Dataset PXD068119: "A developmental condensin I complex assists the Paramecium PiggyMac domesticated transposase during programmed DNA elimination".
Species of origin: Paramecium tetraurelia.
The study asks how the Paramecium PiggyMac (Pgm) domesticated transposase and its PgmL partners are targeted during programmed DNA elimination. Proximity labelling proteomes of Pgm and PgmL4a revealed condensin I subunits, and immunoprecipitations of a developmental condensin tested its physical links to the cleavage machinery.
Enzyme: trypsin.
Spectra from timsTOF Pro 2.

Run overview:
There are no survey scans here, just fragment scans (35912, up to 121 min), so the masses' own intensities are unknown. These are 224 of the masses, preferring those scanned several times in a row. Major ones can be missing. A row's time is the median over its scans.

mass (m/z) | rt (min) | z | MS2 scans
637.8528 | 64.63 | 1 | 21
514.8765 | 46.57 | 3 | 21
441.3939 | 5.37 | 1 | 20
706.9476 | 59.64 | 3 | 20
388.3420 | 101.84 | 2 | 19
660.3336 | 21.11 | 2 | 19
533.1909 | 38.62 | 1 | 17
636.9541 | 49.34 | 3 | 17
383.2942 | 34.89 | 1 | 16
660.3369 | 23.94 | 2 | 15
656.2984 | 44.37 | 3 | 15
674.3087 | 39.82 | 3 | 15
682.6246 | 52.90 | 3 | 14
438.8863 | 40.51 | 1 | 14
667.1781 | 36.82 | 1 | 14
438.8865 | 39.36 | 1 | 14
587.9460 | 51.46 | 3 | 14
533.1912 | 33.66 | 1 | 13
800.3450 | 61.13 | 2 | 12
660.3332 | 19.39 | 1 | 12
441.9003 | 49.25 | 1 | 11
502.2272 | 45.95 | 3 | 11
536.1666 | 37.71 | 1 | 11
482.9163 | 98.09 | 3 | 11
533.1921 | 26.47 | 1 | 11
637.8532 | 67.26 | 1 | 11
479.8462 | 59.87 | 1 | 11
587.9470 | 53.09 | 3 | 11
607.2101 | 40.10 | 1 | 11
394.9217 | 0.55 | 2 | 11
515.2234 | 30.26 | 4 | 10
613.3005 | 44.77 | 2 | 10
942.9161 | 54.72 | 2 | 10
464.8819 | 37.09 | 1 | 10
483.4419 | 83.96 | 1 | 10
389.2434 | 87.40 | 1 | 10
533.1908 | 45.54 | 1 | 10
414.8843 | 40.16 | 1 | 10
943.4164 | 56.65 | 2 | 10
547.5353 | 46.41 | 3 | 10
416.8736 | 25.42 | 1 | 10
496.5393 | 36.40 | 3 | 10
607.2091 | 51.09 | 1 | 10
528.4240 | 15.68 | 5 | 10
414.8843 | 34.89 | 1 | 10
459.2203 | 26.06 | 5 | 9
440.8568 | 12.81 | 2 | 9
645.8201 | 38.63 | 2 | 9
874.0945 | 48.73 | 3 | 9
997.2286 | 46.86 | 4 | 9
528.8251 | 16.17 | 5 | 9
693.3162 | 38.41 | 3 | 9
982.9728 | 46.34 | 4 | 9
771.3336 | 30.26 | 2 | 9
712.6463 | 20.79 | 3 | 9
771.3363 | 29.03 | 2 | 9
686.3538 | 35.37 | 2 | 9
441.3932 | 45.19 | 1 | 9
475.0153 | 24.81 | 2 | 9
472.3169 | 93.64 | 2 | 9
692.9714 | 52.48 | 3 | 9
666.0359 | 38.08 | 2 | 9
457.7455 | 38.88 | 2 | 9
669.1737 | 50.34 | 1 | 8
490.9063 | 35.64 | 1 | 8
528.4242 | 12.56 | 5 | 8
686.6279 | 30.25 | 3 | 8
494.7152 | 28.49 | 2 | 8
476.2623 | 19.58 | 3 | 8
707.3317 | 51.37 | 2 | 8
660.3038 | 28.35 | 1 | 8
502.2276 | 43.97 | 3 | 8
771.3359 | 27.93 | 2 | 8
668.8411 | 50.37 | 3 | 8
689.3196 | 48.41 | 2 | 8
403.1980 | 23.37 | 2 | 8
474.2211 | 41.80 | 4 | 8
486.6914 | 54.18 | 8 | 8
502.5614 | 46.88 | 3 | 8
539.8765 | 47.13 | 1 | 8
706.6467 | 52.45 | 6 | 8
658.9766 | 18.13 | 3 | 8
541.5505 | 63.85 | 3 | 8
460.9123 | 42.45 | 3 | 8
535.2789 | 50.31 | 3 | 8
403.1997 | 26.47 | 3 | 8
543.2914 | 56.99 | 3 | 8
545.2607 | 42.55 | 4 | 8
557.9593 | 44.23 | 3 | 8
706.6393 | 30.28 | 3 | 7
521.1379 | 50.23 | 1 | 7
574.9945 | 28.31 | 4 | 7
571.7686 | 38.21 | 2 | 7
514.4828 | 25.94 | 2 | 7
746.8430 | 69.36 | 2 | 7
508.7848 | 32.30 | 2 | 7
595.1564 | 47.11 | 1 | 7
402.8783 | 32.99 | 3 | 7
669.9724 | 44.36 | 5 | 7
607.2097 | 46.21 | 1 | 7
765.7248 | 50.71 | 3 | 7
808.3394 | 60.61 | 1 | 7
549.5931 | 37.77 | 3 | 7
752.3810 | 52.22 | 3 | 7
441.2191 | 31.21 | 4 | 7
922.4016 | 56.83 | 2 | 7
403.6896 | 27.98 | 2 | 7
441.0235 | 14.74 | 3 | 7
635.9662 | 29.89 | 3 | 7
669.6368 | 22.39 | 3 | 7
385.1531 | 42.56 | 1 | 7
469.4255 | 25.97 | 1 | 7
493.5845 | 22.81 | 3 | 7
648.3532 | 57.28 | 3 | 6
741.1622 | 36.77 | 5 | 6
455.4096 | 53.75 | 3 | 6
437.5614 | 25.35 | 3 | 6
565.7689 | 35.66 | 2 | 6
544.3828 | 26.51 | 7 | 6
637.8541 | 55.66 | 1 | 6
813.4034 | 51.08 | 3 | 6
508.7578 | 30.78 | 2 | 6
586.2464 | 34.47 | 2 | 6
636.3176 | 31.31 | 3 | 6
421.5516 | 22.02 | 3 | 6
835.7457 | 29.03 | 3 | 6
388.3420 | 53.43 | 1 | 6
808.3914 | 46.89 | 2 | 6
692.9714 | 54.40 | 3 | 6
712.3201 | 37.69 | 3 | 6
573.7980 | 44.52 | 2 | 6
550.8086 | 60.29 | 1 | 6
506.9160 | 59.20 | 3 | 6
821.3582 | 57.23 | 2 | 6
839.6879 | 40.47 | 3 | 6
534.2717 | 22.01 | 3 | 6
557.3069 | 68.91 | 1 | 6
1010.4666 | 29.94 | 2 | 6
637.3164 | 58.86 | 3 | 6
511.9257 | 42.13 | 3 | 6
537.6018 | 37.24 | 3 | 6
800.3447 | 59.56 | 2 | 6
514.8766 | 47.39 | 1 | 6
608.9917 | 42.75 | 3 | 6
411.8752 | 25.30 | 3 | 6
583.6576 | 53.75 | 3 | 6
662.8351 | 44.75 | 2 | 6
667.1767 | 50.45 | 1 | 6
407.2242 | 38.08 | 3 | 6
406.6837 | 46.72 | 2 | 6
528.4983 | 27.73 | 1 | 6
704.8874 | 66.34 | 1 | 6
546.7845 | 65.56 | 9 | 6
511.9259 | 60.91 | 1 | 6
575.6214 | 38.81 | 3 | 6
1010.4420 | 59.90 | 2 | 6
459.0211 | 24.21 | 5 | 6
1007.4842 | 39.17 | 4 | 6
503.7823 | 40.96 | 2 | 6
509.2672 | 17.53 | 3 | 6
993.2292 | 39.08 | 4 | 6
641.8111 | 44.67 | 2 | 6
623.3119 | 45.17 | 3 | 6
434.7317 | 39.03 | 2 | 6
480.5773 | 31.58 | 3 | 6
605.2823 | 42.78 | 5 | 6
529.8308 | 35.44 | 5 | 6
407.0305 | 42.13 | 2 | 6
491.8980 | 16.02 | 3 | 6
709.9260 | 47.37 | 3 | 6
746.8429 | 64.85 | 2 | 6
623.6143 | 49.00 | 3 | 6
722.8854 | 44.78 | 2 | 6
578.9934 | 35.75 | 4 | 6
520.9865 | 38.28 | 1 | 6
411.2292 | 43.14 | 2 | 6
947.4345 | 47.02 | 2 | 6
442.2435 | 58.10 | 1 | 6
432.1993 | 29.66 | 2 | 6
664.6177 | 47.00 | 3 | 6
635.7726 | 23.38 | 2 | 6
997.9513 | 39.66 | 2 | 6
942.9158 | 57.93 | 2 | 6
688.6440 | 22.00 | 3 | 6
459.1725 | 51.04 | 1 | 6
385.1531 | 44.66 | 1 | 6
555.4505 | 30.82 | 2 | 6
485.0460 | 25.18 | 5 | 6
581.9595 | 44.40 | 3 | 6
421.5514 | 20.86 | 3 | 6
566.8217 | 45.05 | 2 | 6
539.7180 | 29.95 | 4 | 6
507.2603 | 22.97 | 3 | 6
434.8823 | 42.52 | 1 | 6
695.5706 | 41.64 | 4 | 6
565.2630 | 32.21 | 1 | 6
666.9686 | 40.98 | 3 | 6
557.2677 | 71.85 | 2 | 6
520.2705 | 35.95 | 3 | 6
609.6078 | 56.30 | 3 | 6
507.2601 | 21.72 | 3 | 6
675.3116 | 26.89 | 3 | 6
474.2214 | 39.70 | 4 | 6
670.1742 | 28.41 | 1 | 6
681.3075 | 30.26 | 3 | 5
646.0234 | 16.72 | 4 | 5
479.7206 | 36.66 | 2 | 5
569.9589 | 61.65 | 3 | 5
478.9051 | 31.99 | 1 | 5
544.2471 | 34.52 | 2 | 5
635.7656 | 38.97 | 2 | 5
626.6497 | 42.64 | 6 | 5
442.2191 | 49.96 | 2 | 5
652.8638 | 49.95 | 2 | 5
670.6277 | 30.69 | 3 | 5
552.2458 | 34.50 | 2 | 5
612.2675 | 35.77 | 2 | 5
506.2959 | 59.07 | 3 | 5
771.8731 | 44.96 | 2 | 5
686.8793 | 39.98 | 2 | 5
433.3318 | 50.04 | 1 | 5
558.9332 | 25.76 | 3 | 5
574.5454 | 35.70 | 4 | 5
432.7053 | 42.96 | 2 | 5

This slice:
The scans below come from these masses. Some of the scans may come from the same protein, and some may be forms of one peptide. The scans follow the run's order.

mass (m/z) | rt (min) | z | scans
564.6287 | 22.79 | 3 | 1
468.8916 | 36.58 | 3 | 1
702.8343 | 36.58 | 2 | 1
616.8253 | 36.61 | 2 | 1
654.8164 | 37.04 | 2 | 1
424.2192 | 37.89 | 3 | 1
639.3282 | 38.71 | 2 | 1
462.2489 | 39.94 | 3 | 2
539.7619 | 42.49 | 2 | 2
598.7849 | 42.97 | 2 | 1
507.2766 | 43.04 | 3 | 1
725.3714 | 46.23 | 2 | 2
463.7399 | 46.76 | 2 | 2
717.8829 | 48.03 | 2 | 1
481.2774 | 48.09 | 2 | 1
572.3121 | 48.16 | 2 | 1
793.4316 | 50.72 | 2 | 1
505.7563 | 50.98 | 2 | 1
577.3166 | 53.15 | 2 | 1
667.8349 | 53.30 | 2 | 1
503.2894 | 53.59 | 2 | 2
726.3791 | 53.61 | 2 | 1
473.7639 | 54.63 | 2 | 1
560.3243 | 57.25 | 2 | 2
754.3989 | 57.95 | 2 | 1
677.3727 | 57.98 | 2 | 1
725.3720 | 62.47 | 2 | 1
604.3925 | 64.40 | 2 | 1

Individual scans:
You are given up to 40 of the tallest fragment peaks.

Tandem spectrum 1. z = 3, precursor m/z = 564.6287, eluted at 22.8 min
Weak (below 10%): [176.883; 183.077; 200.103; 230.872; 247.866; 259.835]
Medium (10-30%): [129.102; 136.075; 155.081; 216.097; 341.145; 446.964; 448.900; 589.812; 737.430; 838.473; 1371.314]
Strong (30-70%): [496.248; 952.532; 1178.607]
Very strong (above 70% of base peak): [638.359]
Call: QAVTNPENTVYATKR
Confidence in the match: 90%
Peak annotations: 638.359 = y5; 496.248 = b5-H2O; 1178.607 = y10; 952.532 = y8; 136.075 = imm Y; 216.097 = int. TN; 737.430 = y6; 838.473 = y7; 589.812 = y10^2; 341.145 = int. NPE; 200.103 = b2; 183.077 = b2-NH3

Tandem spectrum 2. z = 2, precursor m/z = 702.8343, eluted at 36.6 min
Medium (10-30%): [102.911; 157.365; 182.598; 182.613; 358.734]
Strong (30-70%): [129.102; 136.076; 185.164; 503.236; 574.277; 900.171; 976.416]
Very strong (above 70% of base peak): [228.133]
Call: VISEC[+57.0215]IEAPAC[+57.0215]R
Confidence in the match: 90%
Peak annotations: 976.416 = y8; 503.236 = y4; 185.164 = a2; 574.277 = y5

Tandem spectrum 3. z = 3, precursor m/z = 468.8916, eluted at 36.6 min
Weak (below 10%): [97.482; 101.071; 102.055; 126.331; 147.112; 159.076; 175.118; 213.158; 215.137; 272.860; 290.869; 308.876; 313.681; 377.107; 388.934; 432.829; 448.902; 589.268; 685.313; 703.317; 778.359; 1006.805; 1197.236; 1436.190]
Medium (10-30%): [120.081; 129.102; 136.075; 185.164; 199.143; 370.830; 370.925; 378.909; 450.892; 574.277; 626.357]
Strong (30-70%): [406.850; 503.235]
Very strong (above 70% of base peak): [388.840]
Call: VISEC[+57.0215]IEAPAC[+57.0215]R
Confidence in the match: 99%
Peak annotations: 503.235 = y4; 574.277 = y5; 185.164 = a2; 589.268 = b5; 703.317 = y6; 377.107 = int. SEC[+57.0215]; 685.313 = y6-H2O; 102.055 = imm E; 213.158 = b2; 175.118 = y1

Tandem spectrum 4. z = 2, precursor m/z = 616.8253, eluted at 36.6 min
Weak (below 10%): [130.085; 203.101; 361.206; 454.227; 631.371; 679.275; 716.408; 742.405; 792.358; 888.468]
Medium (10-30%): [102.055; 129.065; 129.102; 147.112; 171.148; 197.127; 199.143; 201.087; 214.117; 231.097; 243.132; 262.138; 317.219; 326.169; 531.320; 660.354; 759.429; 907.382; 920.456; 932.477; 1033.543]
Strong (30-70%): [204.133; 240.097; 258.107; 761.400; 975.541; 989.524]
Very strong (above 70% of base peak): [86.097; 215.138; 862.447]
Call: EQITTEGLVDK
Confidence in the match: 90%
Peak annotations: 215.138 = int. IT; 86.097 = imm L/I; 862.447 = y8; 240.097 = b2-H2O; 761.400 = y7; 258.107 = b2; 129.102 = y1-H2O; 197.127 = int. IT-H2O; 660.354 = y6; 262.138 = y2; 102.055 = a1; 147.112 = y1; 231.097 = int. TE; 203.101 = int. TT; 361.206 = y3; 454.227 = b4-H2O; 130.085 = y1-NH3

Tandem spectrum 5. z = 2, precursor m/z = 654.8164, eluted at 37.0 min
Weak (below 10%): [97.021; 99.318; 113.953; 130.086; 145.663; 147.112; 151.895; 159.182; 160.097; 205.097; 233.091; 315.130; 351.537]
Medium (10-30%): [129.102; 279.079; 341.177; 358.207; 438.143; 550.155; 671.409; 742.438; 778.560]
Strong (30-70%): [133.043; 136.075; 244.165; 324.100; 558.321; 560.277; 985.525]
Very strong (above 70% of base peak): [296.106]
Call: C[+57.0215]YNEAISINPK
Confidence in the match: 99%
Peak annotations: 296.106 = a2; 985.525 = y9; 558.321 = y5; 244.165 = y2; 136.075 = imm Y; 324.100 = b2; 133.043 = a1; 671.409 = y6; 438.143 = b3; 742.438 = y7; 129.102 = y1-H2O; 358.207 = y3; 550.155 = b4-NH3; 341.177 = y3-NH3; 315.130 = int. NEA; 147.112 = y1; 130.086 = y1-NH3

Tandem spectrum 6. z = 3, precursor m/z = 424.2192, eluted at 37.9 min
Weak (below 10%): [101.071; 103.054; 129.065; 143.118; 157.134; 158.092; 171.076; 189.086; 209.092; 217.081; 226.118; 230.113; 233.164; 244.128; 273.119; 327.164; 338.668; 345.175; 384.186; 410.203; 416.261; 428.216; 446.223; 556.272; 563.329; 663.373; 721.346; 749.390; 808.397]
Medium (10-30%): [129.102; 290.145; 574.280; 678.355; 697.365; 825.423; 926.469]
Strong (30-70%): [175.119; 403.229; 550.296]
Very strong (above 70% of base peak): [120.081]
Call: TDKTQFFLDR
Confidence in the match: 99%
Peak annotations: 120.081 = imm F; 403.229 = y3; 550.296 = y4; 175.119 = y1; 697.365 = y5; 290.145 = y2; 926.469 = y7; 825.423 = y6; 574.280 = b5; 556.272 = b5-H2O; 273.119 = y2-NH3; 721.346 = b6; 230.113 = int. TQ; 808.397 = y6-NH3; 345.175 = b3; 158.092 = y1-NH3; 244.128 = int. DK; 189.086 = a2; 217.081 = b2; 327.164 = b3-H2O; 101.071 = imm Q; 428.216 = b4-H2O; 446.223 = b4

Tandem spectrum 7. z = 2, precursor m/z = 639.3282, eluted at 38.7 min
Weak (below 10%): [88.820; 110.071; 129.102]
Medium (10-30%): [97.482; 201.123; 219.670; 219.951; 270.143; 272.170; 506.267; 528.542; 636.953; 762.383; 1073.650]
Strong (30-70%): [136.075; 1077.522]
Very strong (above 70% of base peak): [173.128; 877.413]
Call: SISIDQQYAPR
Confidence in the match: 99%
Peak annotations: 173.128 = a2; 877.413 = y7; 136.075 = imm Y; 1077.522 = y9; 201.123 = b2; 270.143 = b3-H2O; 762.383 = y6; 506.267 = y4; 272.170 = y2

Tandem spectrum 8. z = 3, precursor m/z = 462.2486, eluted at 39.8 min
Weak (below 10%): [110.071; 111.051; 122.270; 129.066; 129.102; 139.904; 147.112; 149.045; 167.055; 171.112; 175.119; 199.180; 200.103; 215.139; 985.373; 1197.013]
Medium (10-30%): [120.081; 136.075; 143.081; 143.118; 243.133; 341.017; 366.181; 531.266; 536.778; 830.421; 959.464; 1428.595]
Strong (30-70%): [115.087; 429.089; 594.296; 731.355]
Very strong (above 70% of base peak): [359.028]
Call: AAGILEVHTNGFR
Confidence in the match: 99%
Peak annotations: 731.355 = y6; 115.087 = a2; 594.296 = y5; 143.081 = b2; 536.778 = y9^2; 143.118 = int. GI-CO; 120.081 = imm F; 959.464 = y8; 830.421 = y7; 243.133 = int. LE; 366.181 = y6^2; 110.071 = imm H; 129.066 = int. AG; 171.112 = int. GI; 215.139 = int. LE-CO; 175.119 = y1; 200.103 = b3

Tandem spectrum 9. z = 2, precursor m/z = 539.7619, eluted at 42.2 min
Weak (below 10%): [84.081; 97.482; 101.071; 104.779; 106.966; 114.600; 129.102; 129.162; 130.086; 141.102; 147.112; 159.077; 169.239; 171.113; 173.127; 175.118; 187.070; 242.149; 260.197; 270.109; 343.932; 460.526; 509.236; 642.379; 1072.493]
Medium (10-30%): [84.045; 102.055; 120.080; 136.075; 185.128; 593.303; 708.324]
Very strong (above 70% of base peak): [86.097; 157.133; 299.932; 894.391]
Call: ALGEDFD[+57.0215]VR
Confidence in the match: 70%
Alternatives: anything else (30%)
Peak annotations: 894.391 = y7; 86.097 = imm L/I; 157.133 = a2; 185.128 = b2; 708.324 = y5; 593.303 = y4; 102.055 = imm E; 120.080 = imm F; 84.045 = imm E-H2O; 175.118 = y1; 171.113 = int. LG; 242.149 = b3; 187.070 = int. GE; 159.077 = int. GE-CO

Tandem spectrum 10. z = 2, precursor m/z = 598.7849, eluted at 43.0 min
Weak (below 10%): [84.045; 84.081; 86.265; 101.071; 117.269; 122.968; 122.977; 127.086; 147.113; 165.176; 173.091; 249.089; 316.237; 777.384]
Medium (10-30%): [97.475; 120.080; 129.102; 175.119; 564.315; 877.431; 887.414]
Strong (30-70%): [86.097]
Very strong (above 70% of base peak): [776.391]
Call: ATM[+15.9949]TPDFLER
Confidence in the match: 99%
Peak annotations: 776.391 = y6; 86.097 = imm L/I; 877.431 = y7; 564.315 = y4; 175.119 = y1; 120.080 = imm F; 84.045 = imm E-H2O; 249.089 = int. TM[+15.9949]; 173.091 = b2

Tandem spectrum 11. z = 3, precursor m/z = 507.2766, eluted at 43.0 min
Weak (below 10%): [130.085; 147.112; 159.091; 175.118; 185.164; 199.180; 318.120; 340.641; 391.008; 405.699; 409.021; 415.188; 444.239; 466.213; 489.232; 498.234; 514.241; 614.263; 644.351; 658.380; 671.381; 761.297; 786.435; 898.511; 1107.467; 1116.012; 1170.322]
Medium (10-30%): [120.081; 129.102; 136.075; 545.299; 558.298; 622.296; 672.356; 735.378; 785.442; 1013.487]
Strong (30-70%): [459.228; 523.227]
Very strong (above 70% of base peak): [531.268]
Call: SKIDEVILVGGM[+15.9949]SR
Confidence in the match: 99%
Peak annotations: 523.227 = y5; 459.228 = y5-CH4SO; 785.442 = b7; 558.298 = y6-CH4SO; 622.296 = y6; 672.356 = b6; 735.378 = y7; 898.511 = b8; 671.381 = y7-CH4SO; 175.118 = y1; 444.239 = b4; 466.213 = y4

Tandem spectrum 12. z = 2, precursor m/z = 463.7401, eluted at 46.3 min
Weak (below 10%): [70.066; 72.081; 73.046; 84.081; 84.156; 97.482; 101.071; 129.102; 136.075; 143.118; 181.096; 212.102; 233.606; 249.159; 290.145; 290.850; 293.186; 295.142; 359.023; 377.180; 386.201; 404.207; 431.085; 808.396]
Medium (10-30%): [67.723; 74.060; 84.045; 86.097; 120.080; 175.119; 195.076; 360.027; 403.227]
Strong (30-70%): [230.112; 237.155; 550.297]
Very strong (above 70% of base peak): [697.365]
Against scan 6, the neutral mass is about 344.17 Da lighter. Recurring here: scan 6's y1, y2, y3, y4 and y5. Moved by the same mass: that scan's b5 to 230.112 (b2 here), b6 to 377.180 (b3 here).
Call: TQFFLDR
Confidence in the match: 98%
Peak annotations: 697.365 = y5; 230.112 = b2; 550.297 = y4; 86.097 = imm L/I; 74.060 = a1; 175.119 = y1; 403.227 = y3; 120.080 = imm F; 84.045 = imm Q-NH3; 808.396 = y6-NH3; 295.142 = int. FF; 386.201 = y3-NH3; 290.145 = y2; 101.071 = imm Q; 377.180 = b3; 404.207 = y6-H2O^2; 212.102 = b2-H2O

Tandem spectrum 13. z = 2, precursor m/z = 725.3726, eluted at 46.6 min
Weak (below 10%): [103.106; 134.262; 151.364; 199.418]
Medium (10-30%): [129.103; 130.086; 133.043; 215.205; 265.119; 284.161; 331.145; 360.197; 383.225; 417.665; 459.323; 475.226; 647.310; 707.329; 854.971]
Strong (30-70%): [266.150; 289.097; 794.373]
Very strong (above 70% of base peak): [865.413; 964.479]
Call: TTPSVVAFTADGQR
Confidence in the match: 90%
Peak annotations: 865.413 = y8; 964.479 = y9; 266.150 = int. PSV-H2O; 794.373 = y7; 284.161 = int. PSV; 475.226 = y4; 360.197 = y3; 647.310 = y6; 383.225 = int. PSVV

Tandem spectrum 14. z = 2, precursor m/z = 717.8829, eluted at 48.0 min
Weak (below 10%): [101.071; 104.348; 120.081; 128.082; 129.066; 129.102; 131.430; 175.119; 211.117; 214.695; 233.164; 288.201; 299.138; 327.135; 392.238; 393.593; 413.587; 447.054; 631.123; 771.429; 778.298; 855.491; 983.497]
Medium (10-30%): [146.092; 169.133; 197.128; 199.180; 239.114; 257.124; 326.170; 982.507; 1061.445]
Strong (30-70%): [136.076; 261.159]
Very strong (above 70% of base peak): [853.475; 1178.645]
Call: QQPVEPEPLELR
Confidence in the match: 90%
Peak annotations: 1178.645 = y10; 853.475 = y7; 169.133 = int. PV-CO; 239.114 = b2-H2O; 257.124 = b2; 197.128 = int. PV; 982.507 = y8; 326.170 = int. PVE; 101.071 = a1; 288.201 = y2; 175.119 = y1

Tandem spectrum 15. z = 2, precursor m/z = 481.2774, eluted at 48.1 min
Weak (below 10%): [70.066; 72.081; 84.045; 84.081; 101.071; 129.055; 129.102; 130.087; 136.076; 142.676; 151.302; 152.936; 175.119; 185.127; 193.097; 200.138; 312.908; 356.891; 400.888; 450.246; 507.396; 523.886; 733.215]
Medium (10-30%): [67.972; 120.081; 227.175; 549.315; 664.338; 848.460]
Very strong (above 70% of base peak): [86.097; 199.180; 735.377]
Call: IIADVFQR
Confidence in the match: 99%
Peak annotations: 735.377 = y6; 86.097 = imm L/I; 199.180 = a2; 549.315 = y4; 227.175 = b2; 120.081 = imm F; 848.460 = y7; 664.338 = y5; 175.119 = y1; 72.081 = imm V; 450.246 = y3; 101.071 = imm Q; 185.127 = int. IA; 84.045 = imm Q-NH3

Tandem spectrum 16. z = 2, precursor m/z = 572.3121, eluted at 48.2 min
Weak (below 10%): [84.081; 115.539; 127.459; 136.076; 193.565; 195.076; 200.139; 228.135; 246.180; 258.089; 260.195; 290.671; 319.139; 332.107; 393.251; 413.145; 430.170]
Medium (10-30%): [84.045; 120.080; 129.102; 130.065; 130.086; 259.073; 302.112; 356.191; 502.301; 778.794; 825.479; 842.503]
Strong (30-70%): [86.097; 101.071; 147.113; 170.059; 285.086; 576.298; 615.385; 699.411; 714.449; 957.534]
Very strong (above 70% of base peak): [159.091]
Call: WDQVLNQIK
Confidence in the match: 99%
Peak annotations: 159.091 = imm W; 86.097 = imm L/I; 615.385 = y5; 957.534 = y8; 101.071 = imm Q; 147.113 = y1; 714.449 = y6; 129.102 = y1-H2O; 84.045 = imm Q-NH3; 842.503 = y7; 302.112 = b2; 502.301 = y4; 825.479 = y7-NH3; 356.191 = int. LNQ; 130.086 = y1-NH3; 430.170 = b3; 260.195 = y2; 413.145 = b3-NH3; 200.139 = int. QV-CO; 84.081 = imm K-NH3; 228.135 = int. QV

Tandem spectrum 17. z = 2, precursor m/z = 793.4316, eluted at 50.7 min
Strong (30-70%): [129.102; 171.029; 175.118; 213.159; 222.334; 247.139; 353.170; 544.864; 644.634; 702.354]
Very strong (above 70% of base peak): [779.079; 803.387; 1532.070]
Call: VLLTENLTANDVQR
Confidence in the match: 90%
Peak annotations: 803.387 = y7; 702.354 = y6; 213.159 = b2; 175.118 = y1

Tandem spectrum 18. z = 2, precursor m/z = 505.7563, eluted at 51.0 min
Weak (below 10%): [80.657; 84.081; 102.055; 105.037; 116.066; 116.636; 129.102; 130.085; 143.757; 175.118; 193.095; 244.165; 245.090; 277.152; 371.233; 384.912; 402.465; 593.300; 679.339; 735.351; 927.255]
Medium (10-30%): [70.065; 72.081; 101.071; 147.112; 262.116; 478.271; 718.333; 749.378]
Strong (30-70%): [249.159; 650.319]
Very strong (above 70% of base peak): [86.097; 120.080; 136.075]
Call: FNVGDGVFR
Confidence in the match: 95%
Peak annotations: 120.080 = imm F; 650.319 = y6; 72.081 = imm V; 478.271 = y4; 262.116 = b2; 175.118 = y1; 593.300 = y5; 245.090 = b2-NH3

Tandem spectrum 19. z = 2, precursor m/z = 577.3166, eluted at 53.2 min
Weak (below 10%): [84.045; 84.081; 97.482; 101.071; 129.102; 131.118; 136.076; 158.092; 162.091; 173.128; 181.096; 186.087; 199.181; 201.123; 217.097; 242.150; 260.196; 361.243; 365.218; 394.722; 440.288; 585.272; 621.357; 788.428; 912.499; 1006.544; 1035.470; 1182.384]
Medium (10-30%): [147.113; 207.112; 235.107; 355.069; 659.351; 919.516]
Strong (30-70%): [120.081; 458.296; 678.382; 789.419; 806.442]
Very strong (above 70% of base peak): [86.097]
Call: FSIQGYPTIK
Confidence in the match: 99%
Peak annotations: 86.097 = imm L/I; 678.382 = y6; 458.296 = y4; 120.081 = imm F; 806.442 = y7; 789.419 = y7-NH3; 235.107 = b2; 207.112 = a2; 919.516 = y8; 147.113 = y1; 788.428 = y7-H2O; 173.128 = int. SI-CO; 260.196 = y2; 136.076 = imm Y; 101.071 = imm Q; 201.123 = int. SI; 129.102 = y1-H2O; 84.081 = imm K-NH3; 1006.544 = y9; 440.288 = y4-H2O; 186.087 = int. QG; 217.097 = b2-H2O; 621.357 = y5; 158.092 = int. QG-CO; 242.150 = int. IQ; 84.045 = imm Q-NH3; 361.243 = y3; 394.722 = y7-H2O^2

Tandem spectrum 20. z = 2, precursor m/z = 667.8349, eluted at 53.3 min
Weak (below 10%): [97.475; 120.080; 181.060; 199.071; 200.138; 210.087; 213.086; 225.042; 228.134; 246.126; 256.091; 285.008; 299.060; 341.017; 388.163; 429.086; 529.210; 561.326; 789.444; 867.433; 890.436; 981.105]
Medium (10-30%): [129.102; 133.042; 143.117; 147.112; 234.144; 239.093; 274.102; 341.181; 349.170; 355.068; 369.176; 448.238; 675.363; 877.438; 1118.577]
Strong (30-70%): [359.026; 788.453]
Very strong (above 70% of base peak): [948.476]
Call: ESGIC[+57.0215]LNLVDSK
Confidence in the match: 99%
Peak annotations: 948.476 = y8; 788.453 = y7; 234.144 = y2; 349.170 = y3; 675.363 = y6; 129.102 = y1-H2O; 448.238 = y4; 369.176 = b4-H2O; 274.102 = b3; 133.042 = imm C(cam); 147.112 = y1; 1118.577 = y10; 388.163 = int. C[+57.0215]LN; 199.071 = b2-H2O; 256.091 = b3-H2O; 228.134 = int. LN; 200.138 = int. LN-CO; 561.326 = y5; 529.210 = b5-H2O

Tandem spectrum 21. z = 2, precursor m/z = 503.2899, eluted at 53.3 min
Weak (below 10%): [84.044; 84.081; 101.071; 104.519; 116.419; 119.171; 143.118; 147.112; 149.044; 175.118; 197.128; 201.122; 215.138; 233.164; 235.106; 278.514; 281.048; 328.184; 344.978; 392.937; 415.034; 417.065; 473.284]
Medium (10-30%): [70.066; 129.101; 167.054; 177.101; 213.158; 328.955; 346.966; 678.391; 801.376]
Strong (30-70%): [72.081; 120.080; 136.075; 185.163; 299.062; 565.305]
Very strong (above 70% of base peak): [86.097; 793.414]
Call: VLDIYNIR
Confidence in the match: 90%
Peak annotations: 793.414 = y6; 86.097 = imm L/I; 72.081 = imm V; 185.163 = a2; 565.305 = y4; 136.075 = imm Y; 213.158 = b2; 678.391 = y5; 328.184 = b3; 175.118 = y1

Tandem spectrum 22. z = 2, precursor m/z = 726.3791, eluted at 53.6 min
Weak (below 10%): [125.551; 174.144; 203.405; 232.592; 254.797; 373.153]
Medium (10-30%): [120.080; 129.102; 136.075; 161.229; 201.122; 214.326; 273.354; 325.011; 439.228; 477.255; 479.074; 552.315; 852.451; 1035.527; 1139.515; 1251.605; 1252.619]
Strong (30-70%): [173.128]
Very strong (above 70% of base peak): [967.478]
Call: SLGNLDSNVITYR
Confidence in the match: 90%
Peak annotations: 967.478 = y8; 173.128 = a2; 439.228 = y3; 201.122 = b2; 852.451 = y7; 552.315 = y4; 136.075 = imm Y

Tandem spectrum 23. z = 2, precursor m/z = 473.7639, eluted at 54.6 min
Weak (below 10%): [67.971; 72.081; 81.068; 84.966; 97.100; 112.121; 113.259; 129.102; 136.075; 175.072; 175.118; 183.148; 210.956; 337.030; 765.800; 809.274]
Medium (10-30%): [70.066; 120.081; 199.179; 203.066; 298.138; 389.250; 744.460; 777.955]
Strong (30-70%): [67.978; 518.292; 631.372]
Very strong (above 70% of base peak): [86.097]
Call: DSILELTR
Confidence in the match: 50%
Alternatives: DSILEITR (50%)
The sequence fits with Ile and with Leu.
Peak annotations (first sequence): 86.097 = imm L/I; 631.372 = y5; 518.292 = y4; 298.138 = b3-H2O; 389.250 = y3; 203.066 = b2; 744.460 = y6; 175.072 = a2; 175.118 = y1

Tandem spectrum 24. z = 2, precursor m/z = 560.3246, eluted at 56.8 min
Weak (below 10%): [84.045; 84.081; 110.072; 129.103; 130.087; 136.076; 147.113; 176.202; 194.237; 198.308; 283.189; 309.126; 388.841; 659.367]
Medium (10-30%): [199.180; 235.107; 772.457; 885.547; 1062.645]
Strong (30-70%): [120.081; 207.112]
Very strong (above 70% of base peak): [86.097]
Call: SFIINTPSLK
Confidence in the match: 90%
Peak annotations: 86.097 = imm L/I; 120.081 = imm F; 207.112 = a2; 235.107 = b2; 885.547 = y8; 772.457 = y7; 659.367 = y6; 84.081 = imm K-NH3; 147.113 = y1; 129.103 = y1-H2O; 130.087 = y1-NH3

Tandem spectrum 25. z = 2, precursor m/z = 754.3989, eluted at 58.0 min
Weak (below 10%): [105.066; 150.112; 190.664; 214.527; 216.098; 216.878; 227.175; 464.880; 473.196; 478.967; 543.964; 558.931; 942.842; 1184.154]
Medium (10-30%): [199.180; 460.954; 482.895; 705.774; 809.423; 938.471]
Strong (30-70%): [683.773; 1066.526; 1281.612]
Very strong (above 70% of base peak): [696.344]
Call: LISQQEIPNFYR
Confidence in the match: 90%
Peak annotations: 696.344 = y5; 1281.612 = y10; 1066.526 = y8; 199.180 = a2; 809.423 = y6; 938.471 = y7; 227.175 = b2; 473.196 = int. SQQE; 216.098 = int. SQ

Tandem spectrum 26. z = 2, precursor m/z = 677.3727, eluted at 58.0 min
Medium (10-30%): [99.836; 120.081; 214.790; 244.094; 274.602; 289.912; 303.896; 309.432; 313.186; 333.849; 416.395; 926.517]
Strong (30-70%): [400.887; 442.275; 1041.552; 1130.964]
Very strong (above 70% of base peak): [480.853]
Call: IAQDEELLPLGR
Confidence in the match: 90%
Peak annotations: 442.275 = y4; 1041.552 = y9; 926.517 = y8; 313.186 = b3

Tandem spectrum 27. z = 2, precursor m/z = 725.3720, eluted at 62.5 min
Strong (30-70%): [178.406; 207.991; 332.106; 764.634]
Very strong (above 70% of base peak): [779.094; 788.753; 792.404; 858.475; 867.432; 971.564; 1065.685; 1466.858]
Call: TDDFISLQQLNR
Confidence in the match: 90%
Peak annotations: 971.564 = y8; 858.475 = y7; 332.106 = b3

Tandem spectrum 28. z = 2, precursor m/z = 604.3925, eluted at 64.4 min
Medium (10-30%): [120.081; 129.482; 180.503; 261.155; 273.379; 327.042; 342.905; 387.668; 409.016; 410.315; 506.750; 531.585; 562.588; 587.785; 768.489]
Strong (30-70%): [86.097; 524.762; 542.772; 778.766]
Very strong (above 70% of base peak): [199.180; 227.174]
Call: LLVNPNIIIAK
Confidence in the match: 60%
Alternatives: anything else (40%)
Peak annotations: 199.180 = a2; 227.174 = b2; 86.097 = imm L/I; 768.489 = y7

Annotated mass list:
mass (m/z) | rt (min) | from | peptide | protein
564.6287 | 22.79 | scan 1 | QAVTNPENTVYATKR | Uncharacterized protein (A0EFB5)
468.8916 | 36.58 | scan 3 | VISEC[+57.0215]IEAPAC[+57.0215]R | TPL/SMU1 LisH-like dimerisation domain-containing protein (A0CG36)
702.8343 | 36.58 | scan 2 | VISEC[+57.0215]IEAPAC[+57.0215]R | TPL/SMU1 LisH-like dimerisation domain-containing protein (A0CG36)
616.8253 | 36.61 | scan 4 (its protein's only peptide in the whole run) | EQITTEGLVDK | Uncharacterized protein (A0DU99) (rests on one peptide)
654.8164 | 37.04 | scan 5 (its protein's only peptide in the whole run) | C[+57.0215]YNEAISINPK | Uncharacterized protein (A0C5X5) (rests on one peptide)
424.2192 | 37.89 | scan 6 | TDKTQFFLDR | KdB2
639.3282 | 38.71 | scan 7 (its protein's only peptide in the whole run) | SISIDQQYAPR | DUF541 domain-containing protein (A0DVV7) (rests on one peptide)
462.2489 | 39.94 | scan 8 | AAGILEVHTNGFR | FACT complex subunit (A0BFZ6)
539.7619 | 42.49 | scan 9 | ALGEDFD[+57.0215]VR (uncertain) | KdB2, if the peptide is right
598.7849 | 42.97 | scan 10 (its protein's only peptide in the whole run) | ATM[+15.9949]TPDFLER | Oxysterol-binding protein (A0BU87) (rests on one peptide)
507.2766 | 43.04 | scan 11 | SKIDEVILVGGM[+15.9949]SR | Uncharacterized protein (A0EFB5)
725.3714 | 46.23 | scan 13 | TTPSVVAFTADGQR | Uncharacterized protein (A0EFB5)
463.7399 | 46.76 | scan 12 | TQFFLDR | KdB2
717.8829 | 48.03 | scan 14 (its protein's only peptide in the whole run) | QQPVEPEPLELR | Uncharacterized protein (A0DY61) (rests on one peptide)
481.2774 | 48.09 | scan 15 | IIADVFQR | FACT complex subunit (A0BFZ6)
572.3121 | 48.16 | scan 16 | WDQVLNQIK | TPL/SMU1 LisH-like dimerisation domain-containing protein (A0CG36)
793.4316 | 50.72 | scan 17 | VLLTENLTANDVQR | Uncharacterized protein (A0EFB5)
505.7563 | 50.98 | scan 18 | FNVGDGVFR | LamG-like jellyroll fold domain-containing protein (A0DH22)
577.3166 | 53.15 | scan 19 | FSIQGYPTIK | Protein disulfide-isomerase (A0CHN0)
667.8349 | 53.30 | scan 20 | ESGIC[+57.0215]LNLVDSK | TPL/SMU1 LisH-like dimerisation domain-containing protein (A0CG36)
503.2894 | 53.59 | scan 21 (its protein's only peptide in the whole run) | VLDIYNIR | Transcriptional adapter (A0CDV4) (rests on one peptide)
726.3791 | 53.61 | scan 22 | SLGNLDSNVITYR | PX domain-containing protein (A0BS16)
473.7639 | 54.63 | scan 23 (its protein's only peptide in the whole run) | DSILELTR (I or L uncertain) | Branched-chain-amino-acid aminotransferase (A0DP04) (rests on one peptide)
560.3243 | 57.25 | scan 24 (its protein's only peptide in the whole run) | SFIINTPSLK | Acyl-coenzyme A oxidase (A0CMJ5) (rests on one peptide)
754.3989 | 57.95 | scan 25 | LISQQEIPNFYR | PX domain-containing protein (A0BS16)
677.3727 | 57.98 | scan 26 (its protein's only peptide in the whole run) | IAQDEELLPLGR | Rhodanese domain-containing protein (A0DS29) (rests on one peptide)
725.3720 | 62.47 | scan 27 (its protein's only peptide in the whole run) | TDDFISLQQLNR | GOLD domain-containing protein (A0BWM4) (rests on one peptide)
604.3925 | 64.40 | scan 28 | LLVNPNIIIAK (uncertain) | Protein disulfide-isomerase (A0CHN0), if the peptide is right

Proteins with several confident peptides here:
- Scans 1, 11, 13 and 17: 4 peptides of Uncharacterized protein (GSPATT00026329001, A0EFB5). These scans cover residues 61-74, 83-97, 354-367 and 596-609 of its 665 residues.
- Scans 2, 3, 16 and 20: 3 peptides of TPL/SMU1 LisH-like dimerisation domain-containing protein (GSPATT00038197001, A0CG36). These scans cover residues 31-42, 54-62 and 146-157 of its 483 residues.
- Scans 6 and 12: 2 peptides of Chromosome undetermined scaffold_20, whole genome shotgun sequence (KdB2, Q3SD85). These scans cover residues 205-214 of its 315 residues. Scan 9 may belong here too.
- Scans 8 and 15: 2 peptides of FACT complex subunit (GSPATT00028498001, A0BFZ6). These scans cover residues 5-12 and 634-646 of its 1014 residues.
- Scans 22 and 25: 2 peptides of PX domain-containing protein (GSPATT00031564001, A0BS16). These scans cover residues 67-79 and 311-322 of its 357 residues.